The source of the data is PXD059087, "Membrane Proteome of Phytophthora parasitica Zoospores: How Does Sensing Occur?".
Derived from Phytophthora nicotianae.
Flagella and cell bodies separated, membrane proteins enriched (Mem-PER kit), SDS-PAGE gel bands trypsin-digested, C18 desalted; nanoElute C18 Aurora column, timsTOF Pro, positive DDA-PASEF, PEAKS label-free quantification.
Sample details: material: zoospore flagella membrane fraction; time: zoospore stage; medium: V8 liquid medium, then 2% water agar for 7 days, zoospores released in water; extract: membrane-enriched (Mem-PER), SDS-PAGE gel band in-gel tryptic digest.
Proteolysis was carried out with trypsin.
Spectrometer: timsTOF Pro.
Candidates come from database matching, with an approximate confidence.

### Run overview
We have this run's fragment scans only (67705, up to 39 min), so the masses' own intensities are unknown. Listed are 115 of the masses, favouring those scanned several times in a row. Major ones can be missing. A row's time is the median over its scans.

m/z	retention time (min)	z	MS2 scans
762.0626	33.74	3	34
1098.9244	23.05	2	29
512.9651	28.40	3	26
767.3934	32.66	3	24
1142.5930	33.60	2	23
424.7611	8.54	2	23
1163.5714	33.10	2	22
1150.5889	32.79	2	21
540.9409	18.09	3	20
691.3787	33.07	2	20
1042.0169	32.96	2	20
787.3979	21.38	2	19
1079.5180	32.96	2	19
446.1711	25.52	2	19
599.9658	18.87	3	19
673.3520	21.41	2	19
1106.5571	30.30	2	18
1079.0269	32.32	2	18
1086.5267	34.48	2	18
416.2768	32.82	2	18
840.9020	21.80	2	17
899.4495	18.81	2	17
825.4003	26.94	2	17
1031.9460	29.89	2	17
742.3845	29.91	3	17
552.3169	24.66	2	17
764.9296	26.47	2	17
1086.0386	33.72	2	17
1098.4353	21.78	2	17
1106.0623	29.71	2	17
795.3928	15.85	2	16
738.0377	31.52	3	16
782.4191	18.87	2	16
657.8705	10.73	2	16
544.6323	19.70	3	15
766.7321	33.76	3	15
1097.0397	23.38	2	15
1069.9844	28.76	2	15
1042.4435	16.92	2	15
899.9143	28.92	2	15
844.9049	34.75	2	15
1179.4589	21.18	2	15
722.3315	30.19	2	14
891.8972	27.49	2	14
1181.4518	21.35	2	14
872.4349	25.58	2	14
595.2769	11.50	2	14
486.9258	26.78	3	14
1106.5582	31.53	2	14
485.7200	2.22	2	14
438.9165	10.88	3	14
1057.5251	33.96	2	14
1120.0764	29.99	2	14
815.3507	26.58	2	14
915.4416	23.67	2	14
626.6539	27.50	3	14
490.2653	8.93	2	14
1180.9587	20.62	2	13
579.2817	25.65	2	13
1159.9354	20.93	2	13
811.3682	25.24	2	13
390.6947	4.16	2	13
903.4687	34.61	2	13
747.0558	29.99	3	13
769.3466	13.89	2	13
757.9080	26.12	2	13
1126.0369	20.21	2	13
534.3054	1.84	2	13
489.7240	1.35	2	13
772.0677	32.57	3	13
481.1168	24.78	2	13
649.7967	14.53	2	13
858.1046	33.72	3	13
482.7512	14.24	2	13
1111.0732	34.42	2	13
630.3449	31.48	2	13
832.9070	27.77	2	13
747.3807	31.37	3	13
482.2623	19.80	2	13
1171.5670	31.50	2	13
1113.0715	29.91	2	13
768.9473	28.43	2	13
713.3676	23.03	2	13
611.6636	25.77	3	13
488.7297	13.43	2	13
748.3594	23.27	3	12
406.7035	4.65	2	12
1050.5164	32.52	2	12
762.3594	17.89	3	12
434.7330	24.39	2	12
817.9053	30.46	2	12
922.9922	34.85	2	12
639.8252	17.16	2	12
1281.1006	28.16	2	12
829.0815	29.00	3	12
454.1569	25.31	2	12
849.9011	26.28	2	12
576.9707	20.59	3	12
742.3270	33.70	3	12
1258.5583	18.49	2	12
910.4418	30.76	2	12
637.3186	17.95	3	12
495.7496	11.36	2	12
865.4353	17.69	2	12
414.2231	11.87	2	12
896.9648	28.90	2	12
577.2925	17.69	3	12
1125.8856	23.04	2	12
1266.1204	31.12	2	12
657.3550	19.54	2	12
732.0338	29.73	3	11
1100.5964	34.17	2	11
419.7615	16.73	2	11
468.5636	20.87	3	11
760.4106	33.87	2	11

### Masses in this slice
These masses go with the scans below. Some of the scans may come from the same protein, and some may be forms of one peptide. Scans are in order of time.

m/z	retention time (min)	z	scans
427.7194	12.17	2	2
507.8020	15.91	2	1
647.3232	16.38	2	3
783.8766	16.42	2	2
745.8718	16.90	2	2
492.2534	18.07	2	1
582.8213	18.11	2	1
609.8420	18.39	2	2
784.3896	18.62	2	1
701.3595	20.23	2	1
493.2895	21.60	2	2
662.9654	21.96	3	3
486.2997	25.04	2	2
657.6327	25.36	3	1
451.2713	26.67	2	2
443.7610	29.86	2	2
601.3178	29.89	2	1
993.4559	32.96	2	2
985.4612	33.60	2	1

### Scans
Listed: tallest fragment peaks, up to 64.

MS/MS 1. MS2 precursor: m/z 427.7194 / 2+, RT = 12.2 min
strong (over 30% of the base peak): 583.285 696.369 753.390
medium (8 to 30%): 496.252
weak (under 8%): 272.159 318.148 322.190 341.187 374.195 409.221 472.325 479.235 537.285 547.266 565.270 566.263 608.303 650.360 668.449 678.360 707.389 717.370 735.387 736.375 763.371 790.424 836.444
Fragment annotation: {"272.159": "b3", "322.190": "y2", "409.221": "y3", "496.252": "y4", "565.270": "y5-H2O", "566.263": "y5-NH3", "583.285": "y5", "678.360": "y6-H2O", "696.369": "y6", "735.387": "y7-H2O", "753.390": "y7"}
Ranked matches:
* TGLSSSFR 90%
Source protein: Uncharacterized protein (L914_15106, W2MT33)

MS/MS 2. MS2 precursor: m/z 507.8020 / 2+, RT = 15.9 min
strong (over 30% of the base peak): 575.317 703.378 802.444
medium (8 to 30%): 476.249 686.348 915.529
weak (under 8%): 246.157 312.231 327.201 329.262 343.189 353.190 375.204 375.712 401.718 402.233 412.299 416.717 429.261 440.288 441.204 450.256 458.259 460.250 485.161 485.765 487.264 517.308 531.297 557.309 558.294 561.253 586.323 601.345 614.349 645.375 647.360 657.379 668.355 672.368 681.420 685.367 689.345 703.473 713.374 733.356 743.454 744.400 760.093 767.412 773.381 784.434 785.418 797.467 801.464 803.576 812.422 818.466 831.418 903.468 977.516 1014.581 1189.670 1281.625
Fragment annotation: {"246.157": "y2", "312.231": "b3", "327.201": "int. VQV", "343.189": "y6-H2O 2+", "375.204": "y3", "440.288": "b4", "476.249": "y4", "557.309": "y5-H2O", "558.294": "y5-NH3", "575.317": "y5", "685.367": "y6-H2O", "686.348": "y6-NH3", "703.378": "y6", "784.434": "y7-H2O", "785.418": "y7-NH3", "802.444": "y7", "915.529": "y8"}
Ranked matches:
* VLVQVTEAR 99%
Source protein: Uncharacterized protein (L914_15106, W2MT33)

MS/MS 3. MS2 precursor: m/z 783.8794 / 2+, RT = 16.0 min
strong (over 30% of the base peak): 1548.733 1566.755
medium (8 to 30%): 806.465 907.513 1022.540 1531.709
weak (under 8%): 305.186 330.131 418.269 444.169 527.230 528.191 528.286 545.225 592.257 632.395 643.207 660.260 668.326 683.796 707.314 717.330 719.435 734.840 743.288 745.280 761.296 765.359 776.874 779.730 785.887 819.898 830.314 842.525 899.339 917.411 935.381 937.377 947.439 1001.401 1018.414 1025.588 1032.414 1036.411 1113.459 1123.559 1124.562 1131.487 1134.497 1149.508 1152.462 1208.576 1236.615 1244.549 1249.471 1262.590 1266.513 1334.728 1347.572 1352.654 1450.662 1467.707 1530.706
Fragment annotation: {"305.186": "y3", "330.131": "b3", "418.269": "y4", "444.169": "b4", "528.191": "b5-NH3", "545.225": "b5", "632.395": "y6", "660.260": "b6", "668.326": "y13-NH3 2+", "719.435": "y7", "743.288": "b7-H2O", "761.296": "b7", "806.465": "y8", "830.314": "b8-H2O", "907.513": "y9", "1018.414": "b10-H2O", "1022.540": "y10", "1036.411": "b10", "1131.487": "b11-H2O", "1149.508": "b11", "1244.549": "b12-H2O", "1262.590": "b12", "1352.654": "y13", "1450.662": "y14-NH3", "1467.707": "y14", "1566.755": "precursor"}
Ranked matches:
* VDDNTDTSSTIITGK 99%
Source protein: Uncharacterized protein (L914_15106, W2MT33)

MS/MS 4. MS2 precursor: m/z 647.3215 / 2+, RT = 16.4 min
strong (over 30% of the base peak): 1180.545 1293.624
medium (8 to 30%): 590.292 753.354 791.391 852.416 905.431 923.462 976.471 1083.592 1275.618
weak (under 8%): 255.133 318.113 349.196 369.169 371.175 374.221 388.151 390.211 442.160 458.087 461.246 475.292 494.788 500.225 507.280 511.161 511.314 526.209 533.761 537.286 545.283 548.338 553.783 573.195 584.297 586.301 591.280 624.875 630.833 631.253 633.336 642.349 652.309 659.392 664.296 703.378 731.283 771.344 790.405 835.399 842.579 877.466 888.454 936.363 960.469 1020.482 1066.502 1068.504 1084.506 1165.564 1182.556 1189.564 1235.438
Fragment annotation: {"371.175": "b3", "374.221": "y3", "537.286": "y4", "652.309": "y5", "753.354": "y6", "835.399": "y7-NH3", "852.416": "y7", "923.462": "y8", "1180.545": "y10", "1293.624": "precursor"}
Ranked matches:
* IPC(+57.02)AVTDYQAR 99%
Source protein: Uncharacterized protein (L914_15106, W2MT33)
Likely co-fragmented peptide: DAMADSLEAQSR, 2+, precursor 647.29. Ions: b3 318.113, y3 390.211, y4 461.246, y5 590.292, y6 703.378, y7 790.405, y8 905.431, y9 976.471

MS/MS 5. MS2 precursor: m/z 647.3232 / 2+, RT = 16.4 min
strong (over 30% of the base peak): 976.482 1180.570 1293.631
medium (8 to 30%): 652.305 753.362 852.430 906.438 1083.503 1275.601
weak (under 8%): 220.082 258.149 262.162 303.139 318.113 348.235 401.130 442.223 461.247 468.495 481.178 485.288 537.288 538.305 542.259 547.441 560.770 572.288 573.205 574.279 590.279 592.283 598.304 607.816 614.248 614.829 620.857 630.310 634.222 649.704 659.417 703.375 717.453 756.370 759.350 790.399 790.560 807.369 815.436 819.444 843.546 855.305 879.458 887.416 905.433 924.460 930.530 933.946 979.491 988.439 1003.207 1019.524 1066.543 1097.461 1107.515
The same precursor as scan 4 and at about the same time. Recurring here: scan 4's y4, y5, y6, y7 and y10.
Fragment annotation: {"442.223": "b4", "537.288": "y4", "542.259": "y9 2+", "652.305": "y5", "753.362": "y6", "852.430": "y7", "906.438": "y8-NH3", "1083.503": "y9", "1180.570": "y10"}
Ranked matches:
* IPC(+57.02)AVTDYQAR 99%
Source protein: Uncharacterized protein (L914_15106, W2MT33)

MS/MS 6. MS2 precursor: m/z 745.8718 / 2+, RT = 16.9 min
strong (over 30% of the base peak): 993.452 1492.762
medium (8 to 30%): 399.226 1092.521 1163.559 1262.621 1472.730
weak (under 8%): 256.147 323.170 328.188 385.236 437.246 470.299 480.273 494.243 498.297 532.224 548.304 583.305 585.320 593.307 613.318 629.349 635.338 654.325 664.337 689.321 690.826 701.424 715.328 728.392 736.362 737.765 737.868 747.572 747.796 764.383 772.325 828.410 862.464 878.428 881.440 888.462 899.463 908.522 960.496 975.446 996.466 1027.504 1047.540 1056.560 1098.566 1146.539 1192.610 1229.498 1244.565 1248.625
Fragment annotation: {"328.188": "b3", "399.226": "b4", "470.299": "a5", "498.297": "b5", "548.304": "y5", "613.318": "b6", "635.338": "y6", "764.383": "y7", "878.428": "y8", "975.446": "y9-H2O", "993.452": "y9", "1092.521": "y10", "1146.539": "y11-NH3", "1163.559": "y11", "1262.621": "y12"}
Ranked matches:
* LDVAVDNESTNSVK 99%
Source protein: Uncharacterized protein (L914_15106, W2MT33)

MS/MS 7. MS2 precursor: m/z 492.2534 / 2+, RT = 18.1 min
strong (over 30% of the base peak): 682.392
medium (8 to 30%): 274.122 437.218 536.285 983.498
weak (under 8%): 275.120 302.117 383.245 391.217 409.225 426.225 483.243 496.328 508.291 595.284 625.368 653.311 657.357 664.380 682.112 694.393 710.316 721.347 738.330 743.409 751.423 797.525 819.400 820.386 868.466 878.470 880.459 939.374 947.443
Fragment annotation: {"274.122": "a2", "302.117": "b2", "383.245": "y3", "426.225": "y7-NH3 2+", "437.218": "int. GELH", "483.243": "precursor-H2O 2+", "496.328": "y4", "625.368": "y5", "664.380": "y6-H2O", "682.392": "y6", "738.330": "b6", "819.400": "b7-H2O", "868.466": "y7", "983.498": "precursor"}
Ranked matches:
* DWGELHVK 99%
Source protein: Uncharacterized protein (L914_15106, W2MT33)

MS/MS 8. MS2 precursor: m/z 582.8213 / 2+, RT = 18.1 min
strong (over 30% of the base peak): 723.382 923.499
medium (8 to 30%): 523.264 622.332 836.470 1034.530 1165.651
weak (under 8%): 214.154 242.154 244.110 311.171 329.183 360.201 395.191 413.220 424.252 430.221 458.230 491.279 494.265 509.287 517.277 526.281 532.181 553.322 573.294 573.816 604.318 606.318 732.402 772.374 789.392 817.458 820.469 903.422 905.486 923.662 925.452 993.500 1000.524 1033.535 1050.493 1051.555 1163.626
Fragment annotation: {"214.154": "a2", "242.154": "b2", "311.171": "b3-H2O", "329.183": "b3", "360.201": "y3", "424.252": "b4-H2O", "517.277": "y9-H2O 2+", "523.264": "y4", "526.281": "y9 2+", "573.816": "precursor-H2O 2+", "622.332": "y5", "723.382": "y6", "836.470": "y7", "905.486": "y8-H2O", "923.499": "y8", "1033.535": "y9-H2O", "1034.530": "y9-NH3", "1051.555": "y9"}
Ranked matches:
* IQSLTVYNAR 99%
Source protein: Uncharacterized protein (L914_15106, W2MT33)

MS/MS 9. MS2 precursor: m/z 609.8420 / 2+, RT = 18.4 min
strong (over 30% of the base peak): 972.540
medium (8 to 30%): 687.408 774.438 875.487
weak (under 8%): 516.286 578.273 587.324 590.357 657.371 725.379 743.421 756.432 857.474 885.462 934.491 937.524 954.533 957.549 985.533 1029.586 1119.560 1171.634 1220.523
Fragment annotation: {"590.357": "y6", "687.408": "y7", "756.432": "y8-H2O", "774.438": "y8", "857.474": "y9-H2O", "875.487": "y9", "954.533": "y10-H2O", "972.540": "y10"}
Ranked matches:
* FVPTSPVATATK 90%
Source protein: Uncharacterized protein (L914_15106, W2MT33)

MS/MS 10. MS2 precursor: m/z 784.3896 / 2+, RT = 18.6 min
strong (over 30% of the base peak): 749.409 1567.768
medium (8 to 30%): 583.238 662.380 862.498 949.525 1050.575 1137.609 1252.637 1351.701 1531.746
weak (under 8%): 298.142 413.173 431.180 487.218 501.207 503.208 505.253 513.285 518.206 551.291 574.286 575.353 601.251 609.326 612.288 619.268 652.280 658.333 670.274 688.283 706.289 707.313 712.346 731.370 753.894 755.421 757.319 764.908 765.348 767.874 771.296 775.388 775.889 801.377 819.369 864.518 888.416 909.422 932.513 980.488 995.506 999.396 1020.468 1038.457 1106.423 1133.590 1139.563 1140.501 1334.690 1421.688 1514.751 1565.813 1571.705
Fragment annotation: {"298.142": "b3-H2O", "413.173": "b4-H2O", "431.180": "b4", "518.206": "b5", "575.353": "y5", "601.251": "b6-H2O", "619.268": "b6", "662.380": "y6", "688.283": "b7-H2O", "706.289": "b7", "749.409": "y7", "775.388": "precursor-H2O 2+", "775.889": "precursor-NH3 2+", "801.377": "b8-H2O", "819.369": "b8", "862.498": "y8", "888.416": "b9-H2O", "932.513": "y9-NH3", "949.525": "y9", "1050.575": "y10", "1137.609": "y11", "1252.637": "y12", "1334.690": "y13-NH3", "1351.701": "y13", "1421.688": "b14"}
Ranked matches:
* ESVDSTSISSTEVVK 99%
Source protein: Uncharacterized protein (L914_15106, W2MT33)

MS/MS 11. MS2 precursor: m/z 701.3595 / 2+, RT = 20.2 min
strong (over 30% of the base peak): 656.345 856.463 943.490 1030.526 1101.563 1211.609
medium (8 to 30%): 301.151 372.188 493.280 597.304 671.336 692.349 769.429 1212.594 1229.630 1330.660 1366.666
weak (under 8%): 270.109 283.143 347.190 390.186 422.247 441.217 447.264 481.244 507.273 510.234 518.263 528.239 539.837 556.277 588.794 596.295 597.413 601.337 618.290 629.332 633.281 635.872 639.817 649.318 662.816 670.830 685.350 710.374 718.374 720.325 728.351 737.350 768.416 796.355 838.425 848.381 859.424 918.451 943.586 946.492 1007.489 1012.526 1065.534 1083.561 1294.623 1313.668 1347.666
Fragment annotation: {"283.143": "b3-H2O", "301.151": "b3", "372.188": "b4", "422.247": "y4", "441.217": "b5-H2O", "493.280": "y5", "528.239": "b6-H2O", "633.281": "b7", "656.345": "y6", "692.349": "precursor-H2O 2+", "728.351": "b8-H2O", "769.429": "y7", "856.463": "y8", "943.490": "y9", "1012.526": "y10-H2O", "1030.526": "y10", "1083.561": "y11-H2O", "1101.563": "y11", "1211.609": "y12-H2O", "1212.594": "y12-NH3", "1229.630": "y12", "1313.668": "y13-NH3", "1330.660": "y13"}
Ranked matches:
* ATQASSSIYAGAFK 99%
Source protein: Uncharacterized protein (L914_15106, W2MT33)

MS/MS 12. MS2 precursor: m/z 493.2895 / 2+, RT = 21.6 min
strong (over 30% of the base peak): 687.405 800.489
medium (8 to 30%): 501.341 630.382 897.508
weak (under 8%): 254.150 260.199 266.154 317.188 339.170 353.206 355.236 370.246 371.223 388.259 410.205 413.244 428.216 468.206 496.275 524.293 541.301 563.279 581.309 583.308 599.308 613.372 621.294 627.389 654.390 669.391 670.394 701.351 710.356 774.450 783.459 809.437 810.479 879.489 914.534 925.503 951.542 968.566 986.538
Fragment annotation: {"260.199": "y2", "339.170": "b4-NH3", "355.236": "int. IQL", "370.246": "y3-H2O", "388.259": "y3", "413.244": "int. LGEI", "428.216": "int. GEIQ", "468.206": "b5-NH3", "501.341": "y4", "630.382": "y5", "669.391": "y6-H2O", "687.405": "y6", "783.459": "y7-NH3", "800.489": "y7", "897.508": "y8-NH3", "914.534": "y8"}
Ranked matches:
* ANLGEIQLK 99%
Source protein: Uncharacterized protein (L914_15106, W2MT33)

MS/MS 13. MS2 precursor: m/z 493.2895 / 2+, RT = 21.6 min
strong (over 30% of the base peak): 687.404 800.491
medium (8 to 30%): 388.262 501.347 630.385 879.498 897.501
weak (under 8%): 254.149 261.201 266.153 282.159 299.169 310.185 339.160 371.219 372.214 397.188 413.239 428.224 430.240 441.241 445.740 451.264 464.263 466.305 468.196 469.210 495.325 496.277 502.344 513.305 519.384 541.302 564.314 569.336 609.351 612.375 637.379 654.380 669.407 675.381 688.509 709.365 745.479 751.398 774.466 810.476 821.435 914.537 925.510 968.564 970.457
Same precursor as scan 12 and at about the same time. Recurring here: scan 12's y3, y4, y5, y6, y7 and y8.
Fragment annotation: {"299.169": "b3", "339.160": "b4-NH3", "388.262": "y3", "413.239": "int. LGEI", "501.347": "y4", "612.375": "y5-H2O", "630.385": "y5", "687.404": "y6", "709.365": "b7-NH3", "800.491": "y7", "897.501": "y8-NH3", "914.537": "y8"}
Ranked matches:
* ANLGEIQLK 99%
Source protein: Uncharacterized protein (L914_15106, W2MT33)

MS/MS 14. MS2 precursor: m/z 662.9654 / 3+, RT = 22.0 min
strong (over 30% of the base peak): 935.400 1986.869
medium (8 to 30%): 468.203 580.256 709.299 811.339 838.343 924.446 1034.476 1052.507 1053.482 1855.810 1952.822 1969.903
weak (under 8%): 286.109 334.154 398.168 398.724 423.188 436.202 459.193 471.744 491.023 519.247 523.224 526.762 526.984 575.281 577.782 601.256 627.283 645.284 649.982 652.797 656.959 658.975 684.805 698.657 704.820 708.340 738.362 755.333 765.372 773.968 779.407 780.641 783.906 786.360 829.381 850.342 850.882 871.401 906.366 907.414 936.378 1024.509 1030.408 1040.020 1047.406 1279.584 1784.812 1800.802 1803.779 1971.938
Fragment annotation: {"436.202": "y8-CH4SO 2+", "459.193": "y8-H2O 2+", "468.203": "y8 2+", "526.762": "b8 2+", "575.281": "b9 2+", "580.256": "y5", "656.959": "precursor-H2O 3+", "709.299": "y6", "838.343": "y7", "871.401": "y8-CH4SO", "924.446": "b7", "935.400": "y8", "1024.509": "a8", "1052.507": "b8", "1800.802": "y15"}
Ranked matches:
* WTEWHALQPEEGM(+15.99)SNR 98%
Source protein: Uncharacterized protein (L914_15106, W2MT33)

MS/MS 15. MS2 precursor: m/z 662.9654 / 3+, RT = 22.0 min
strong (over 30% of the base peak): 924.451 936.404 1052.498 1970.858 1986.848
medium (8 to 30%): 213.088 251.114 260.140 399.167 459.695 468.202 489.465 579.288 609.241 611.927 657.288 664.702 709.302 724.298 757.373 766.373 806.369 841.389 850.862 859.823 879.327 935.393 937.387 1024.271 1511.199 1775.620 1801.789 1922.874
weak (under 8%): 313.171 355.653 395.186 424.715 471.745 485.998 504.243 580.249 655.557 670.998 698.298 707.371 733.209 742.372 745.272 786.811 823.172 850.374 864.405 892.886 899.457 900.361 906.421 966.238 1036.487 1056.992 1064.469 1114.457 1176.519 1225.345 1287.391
Same precursor as scan 14 and at about the same time. Recurring here: that scan's b7, b8, y5, y6, y8 and y8 2+.
Fragment annotation: {"260.140": "a2", "395.186": "int. WHA", "399.167": "b3-H2O", "468.202": "y8 2+", "580.249": "y5", "657.288": "precursor-NH3 3+", "709.302": "y6", "841.389": "y14-H2O 2+", "850.374": "y14 2+", "906.421": "b7-H2O", "924.451": "b7", "935.393": "y8", "1052.498": "b8", "1176.519": "y10"}
Ranked matches:
* WTEWHALQPEEGM(+15.99)SNR 90%
Source protein: Uncharacterized protein (L914_15106, W2MT33)

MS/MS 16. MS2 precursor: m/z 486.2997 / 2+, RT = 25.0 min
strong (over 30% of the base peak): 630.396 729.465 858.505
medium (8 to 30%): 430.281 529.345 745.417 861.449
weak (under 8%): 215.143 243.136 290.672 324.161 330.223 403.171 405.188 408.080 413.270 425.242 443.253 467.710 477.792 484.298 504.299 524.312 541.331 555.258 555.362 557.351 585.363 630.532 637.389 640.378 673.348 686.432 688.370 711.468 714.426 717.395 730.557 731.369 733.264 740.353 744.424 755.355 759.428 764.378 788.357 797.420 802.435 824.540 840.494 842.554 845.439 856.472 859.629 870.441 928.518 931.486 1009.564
Fragment annotation: {"215.143": "a2", "243.136": "b2", "425.242": "b4-H2O", "430.281": "y4", "443.253": "b4", "477.792": "precursor-NH3 2+", "524.312": "b5-H2O", "529.345": "y5", "630.396": "y6", "637.389": "b6-H2O", "729.465": "y7", "840.494": "y8-H2O", "858.505": "y8"}
Ranked matches:
* LEVTVLAAR 99%
Source protein: Uncharacterized protein (L914_15106, W2MT33)

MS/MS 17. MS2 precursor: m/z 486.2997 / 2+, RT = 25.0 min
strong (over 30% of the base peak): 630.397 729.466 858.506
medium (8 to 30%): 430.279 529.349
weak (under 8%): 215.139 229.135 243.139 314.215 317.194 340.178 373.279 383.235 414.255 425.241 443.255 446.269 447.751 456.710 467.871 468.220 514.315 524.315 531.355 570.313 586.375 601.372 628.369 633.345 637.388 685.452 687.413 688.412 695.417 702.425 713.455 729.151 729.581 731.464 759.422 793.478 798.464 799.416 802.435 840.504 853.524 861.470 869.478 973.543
Same precursor as scan 16 and at about the same time. Shared peaks include that scan's b2, b4, y4, y5, y6, y7 and y8.
Fragment annotation: {"215.139": "a2", "243.139": "b2", "317.194": "y3", "425.241": "b4-H2O", "430.279": "y4", "443.255": "b4", "524.315": "b5-H2O", "529.349": "y5", "630.397": "y6", "637.388": "b6-H2O", "729.466": "y7", "840.504": "y8-H2O", "858.506": "y8"}
Ranked matches:
* LEVTVLAAR 99%
Source protein: Uncharacterized protein (L914_15106, W2MT33)

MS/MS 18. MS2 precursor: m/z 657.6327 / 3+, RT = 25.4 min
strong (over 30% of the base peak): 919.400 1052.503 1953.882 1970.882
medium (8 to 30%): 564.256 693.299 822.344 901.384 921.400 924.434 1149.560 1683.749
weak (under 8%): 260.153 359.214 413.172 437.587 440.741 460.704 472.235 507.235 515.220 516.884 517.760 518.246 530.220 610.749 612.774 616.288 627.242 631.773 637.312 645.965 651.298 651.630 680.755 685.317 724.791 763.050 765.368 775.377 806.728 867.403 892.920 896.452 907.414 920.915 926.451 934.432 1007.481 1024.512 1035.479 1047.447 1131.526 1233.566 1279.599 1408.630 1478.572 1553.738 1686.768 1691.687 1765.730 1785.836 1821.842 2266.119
Relative to scan 14, the neutral mass is about 16.00 Da lighter. The peaks in common include scan 14's b7 and b8. Shifted by that mass: that scan's y5 to 564.256, y6 to 693.299, y7 to 822.344, y8 to 919.400.
Fragment annotation: {"507.235": "y4", "515.220": "y9-H2O 2+", "518.246": "b8-NH3 2+", "564.256": "y5", "616.288": "y11 2+", "651.630": "precursor-H2O 3+", "693.299": "y6", "822.344": "y7", "892.920": "y15 2+", "901.384": "y8-H2O", "919.400": "y8", "924.434": "b7", "1035.479": "b8-NH3", "1047.447": "y9", "1052.503": "b8", "1131.526": "b9-H2O", "1149.560": "b9", "1683.749": "y14", "1970.882": "precursor"}
Ranked matches:
* WTEWHALQPEEGMSNR 99%
Source protein: Uncharacterized protein (L914_15106, W2MT33)

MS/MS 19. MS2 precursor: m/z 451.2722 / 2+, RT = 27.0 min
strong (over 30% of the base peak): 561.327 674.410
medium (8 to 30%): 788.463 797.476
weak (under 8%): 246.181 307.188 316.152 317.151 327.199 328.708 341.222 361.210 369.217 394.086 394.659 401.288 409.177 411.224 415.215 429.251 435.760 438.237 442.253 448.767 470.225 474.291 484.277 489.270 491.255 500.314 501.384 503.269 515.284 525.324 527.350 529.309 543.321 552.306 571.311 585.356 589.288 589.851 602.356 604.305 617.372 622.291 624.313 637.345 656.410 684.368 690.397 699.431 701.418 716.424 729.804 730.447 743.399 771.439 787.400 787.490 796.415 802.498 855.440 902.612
Fragment annotation: {"246.181": "y2", "316.152": "int. SLD", "328.708": "y6-H2O 2+", "341.222": "b3", "361.210": "y3", "411.224": "b4-NH3", "474.291": "y4", "543.321": "y5-H2O", "561.327": "y5", "656.410": "y6-H2O", "674.410": "y6", "787.490": "y7"}
Ranked matches:
* NLISLDVK 99%
Source protein: Uncharacterized protein (L914_15106, W2MT33)

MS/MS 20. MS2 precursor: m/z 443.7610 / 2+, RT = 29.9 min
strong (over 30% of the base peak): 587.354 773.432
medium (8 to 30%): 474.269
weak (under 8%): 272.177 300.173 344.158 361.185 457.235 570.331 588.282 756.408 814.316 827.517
Fragment annotation: {"272.177": "a2", "300.173": "b2", "344.158": "y3-NH3", "361.185": "y3", "474.269": "y4", "570.331": "y5-NH3", "587.354": "y5", "756.408": "y6-NH3", "773.432": "y6"}
Ranked matches:
* IWLIGER 99%
Source protein: Uncharacterized protein (L914_15106, W2MT33)

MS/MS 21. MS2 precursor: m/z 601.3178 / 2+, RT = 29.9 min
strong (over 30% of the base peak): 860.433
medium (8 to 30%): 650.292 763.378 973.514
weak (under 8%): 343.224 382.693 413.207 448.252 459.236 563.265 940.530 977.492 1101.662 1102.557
Fragment annotation: {"413.207": "int. PLSD", "563.265": "y4", "650.292": "y5", "763.378": "y6", "860.433": "y7", "973.514": "y8", "1102.557": "y9"}
Ranked matches:
* VEIPLSDLC(+57.02)R 99%
Source protein: Uncharacterized protein (L914_15106, W2MT33)

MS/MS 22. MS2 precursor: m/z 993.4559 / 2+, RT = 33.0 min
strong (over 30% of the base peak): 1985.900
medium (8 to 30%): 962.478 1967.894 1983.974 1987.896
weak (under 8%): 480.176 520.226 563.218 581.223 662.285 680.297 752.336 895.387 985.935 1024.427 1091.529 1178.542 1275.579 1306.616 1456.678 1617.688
Fragment annotation: {"480.176": "b5", "563.218": "b6-H2O", "581.223": "b6", "662.285": "b7-H2O", "680.297": "b7", "752.336": "y5", "895.387": "b9", "962.478": "y7", "1024.427": "b10", "1091.529": "y8", "1178.542": "y9", "1306.616": "y10", "1985.900": "precursor"}
Ranked matches:
* M(+15.99)SSASTVQSEPIDEWFR 90%
Source protein: Uncharacterized protein (L914_15106, W2MT33)

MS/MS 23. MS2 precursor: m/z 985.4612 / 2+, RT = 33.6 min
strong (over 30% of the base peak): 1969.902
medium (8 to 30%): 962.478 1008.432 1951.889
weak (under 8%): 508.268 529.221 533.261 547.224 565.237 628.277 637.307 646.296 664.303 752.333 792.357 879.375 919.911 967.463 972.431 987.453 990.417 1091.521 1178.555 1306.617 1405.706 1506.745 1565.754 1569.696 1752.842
Relative to scan 22, the neutral mass is about 15.99 Da lighter. The peaks in common include scan 22's y5, y7, y8, y9 and y10. Shifted by that mass: that scan's b6 to 565.237, b7 to 664.303, b10 to 1008.432.
Fragment annotation: {"508.268": "y3", "547.224": "b6-H2O", "565.237": "b6", "637.307": "y4", "646.296": "b7-H2O", "664.303": "b7", "752.333": "y5", "792.357": "b8", "879.375": "b9", "962.478": "y7", "990.417": "b10-H2O", "1008.432": "b10", "1091.521": "y8", "1178.555": "y9", "1306.617": "y10", "1506.745": "y12", "1969.902": "precursor"}
Ranked matches:
* MSSASTVQSEPIDEWFR 99%
Source protein: Uncharacterized protein (L914_15106, W2MT33)

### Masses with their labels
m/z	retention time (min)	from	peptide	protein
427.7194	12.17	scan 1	TGLSSSFR	Uncharacterized protein (W2MT33)
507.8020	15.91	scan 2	VLVQVTEAR	Uncharacterized protein (W2MT33)
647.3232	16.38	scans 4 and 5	IPC(+57.02)AVTDYQAR	Uncharacterized protein (W2MT33)
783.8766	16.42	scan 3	VDDNTDTSSTIITGK	Uncharacterized protein (W2MT33)
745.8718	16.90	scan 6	LDVAVDNESTNSVK	Uncharacterized protein (W2MT33)
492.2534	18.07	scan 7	DWGELHVK	Uncharacterized protein (W2MT33)
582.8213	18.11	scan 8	IQSLTVYNAR	Uncharacterized protein (W2MT33)
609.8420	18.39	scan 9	FVPTSPVATATK	Uncharacterized protein (W2MT33)
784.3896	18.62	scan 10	ESVDSTSISSTEVVK	Uncharacterized protein (W2MT33)
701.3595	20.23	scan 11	ATQASSSIYAGAFK	Uncharacterized protein (W2MT33)
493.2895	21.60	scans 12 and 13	ANLGEIQLK	Uncharacterized protein (W2MT33)
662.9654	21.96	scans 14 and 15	WTEWHALQPEEGM(+15.99)SNR	Uncharacterized protein (W2MT33)
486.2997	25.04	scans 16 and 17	LEVTVLAAR	Uncharacterized protein (W2MT33)
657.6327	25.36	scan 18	WTEWHALQPEEGMSNR	Uncharacterized protein (W2MT33)
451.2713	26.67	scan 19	NLISLDVK	Uncharacterized protein (W2MT33)
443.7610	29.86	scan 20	IWLIGER	Uncharacterized protein (W2MT33)
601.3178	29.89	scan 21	VEIPLSDLC(+57.02)R	Uncharacterized protein (W2MT33)
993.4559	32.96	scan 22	M(+15.99)SSASTVQSEPIDEWFR	Uncharacterized protein (W2MT33)
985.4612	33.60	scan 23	MSSASTVQSEPIDEWFR	Uncharacterized protein (W2MT33)

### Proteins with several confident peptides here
- Scans 1, 2, 3, 4, 5, 6, 7, 8, 9, 10, 11, 12, 13, 14, 15, 16, 17, 18, 19, 20, 21, 22 and 23: 17 peptides of Uncharacterized protein (L914_15106, W2MT33). These scans cover residues 242-258, 265-272, 280-287, 306-317, 324-332, 427-458, 505-515, 751-775, 981-990, 1117-1124, 1136-1149, 2559-2572, 2777-2785 and 2977-2991 of its 5308 residues.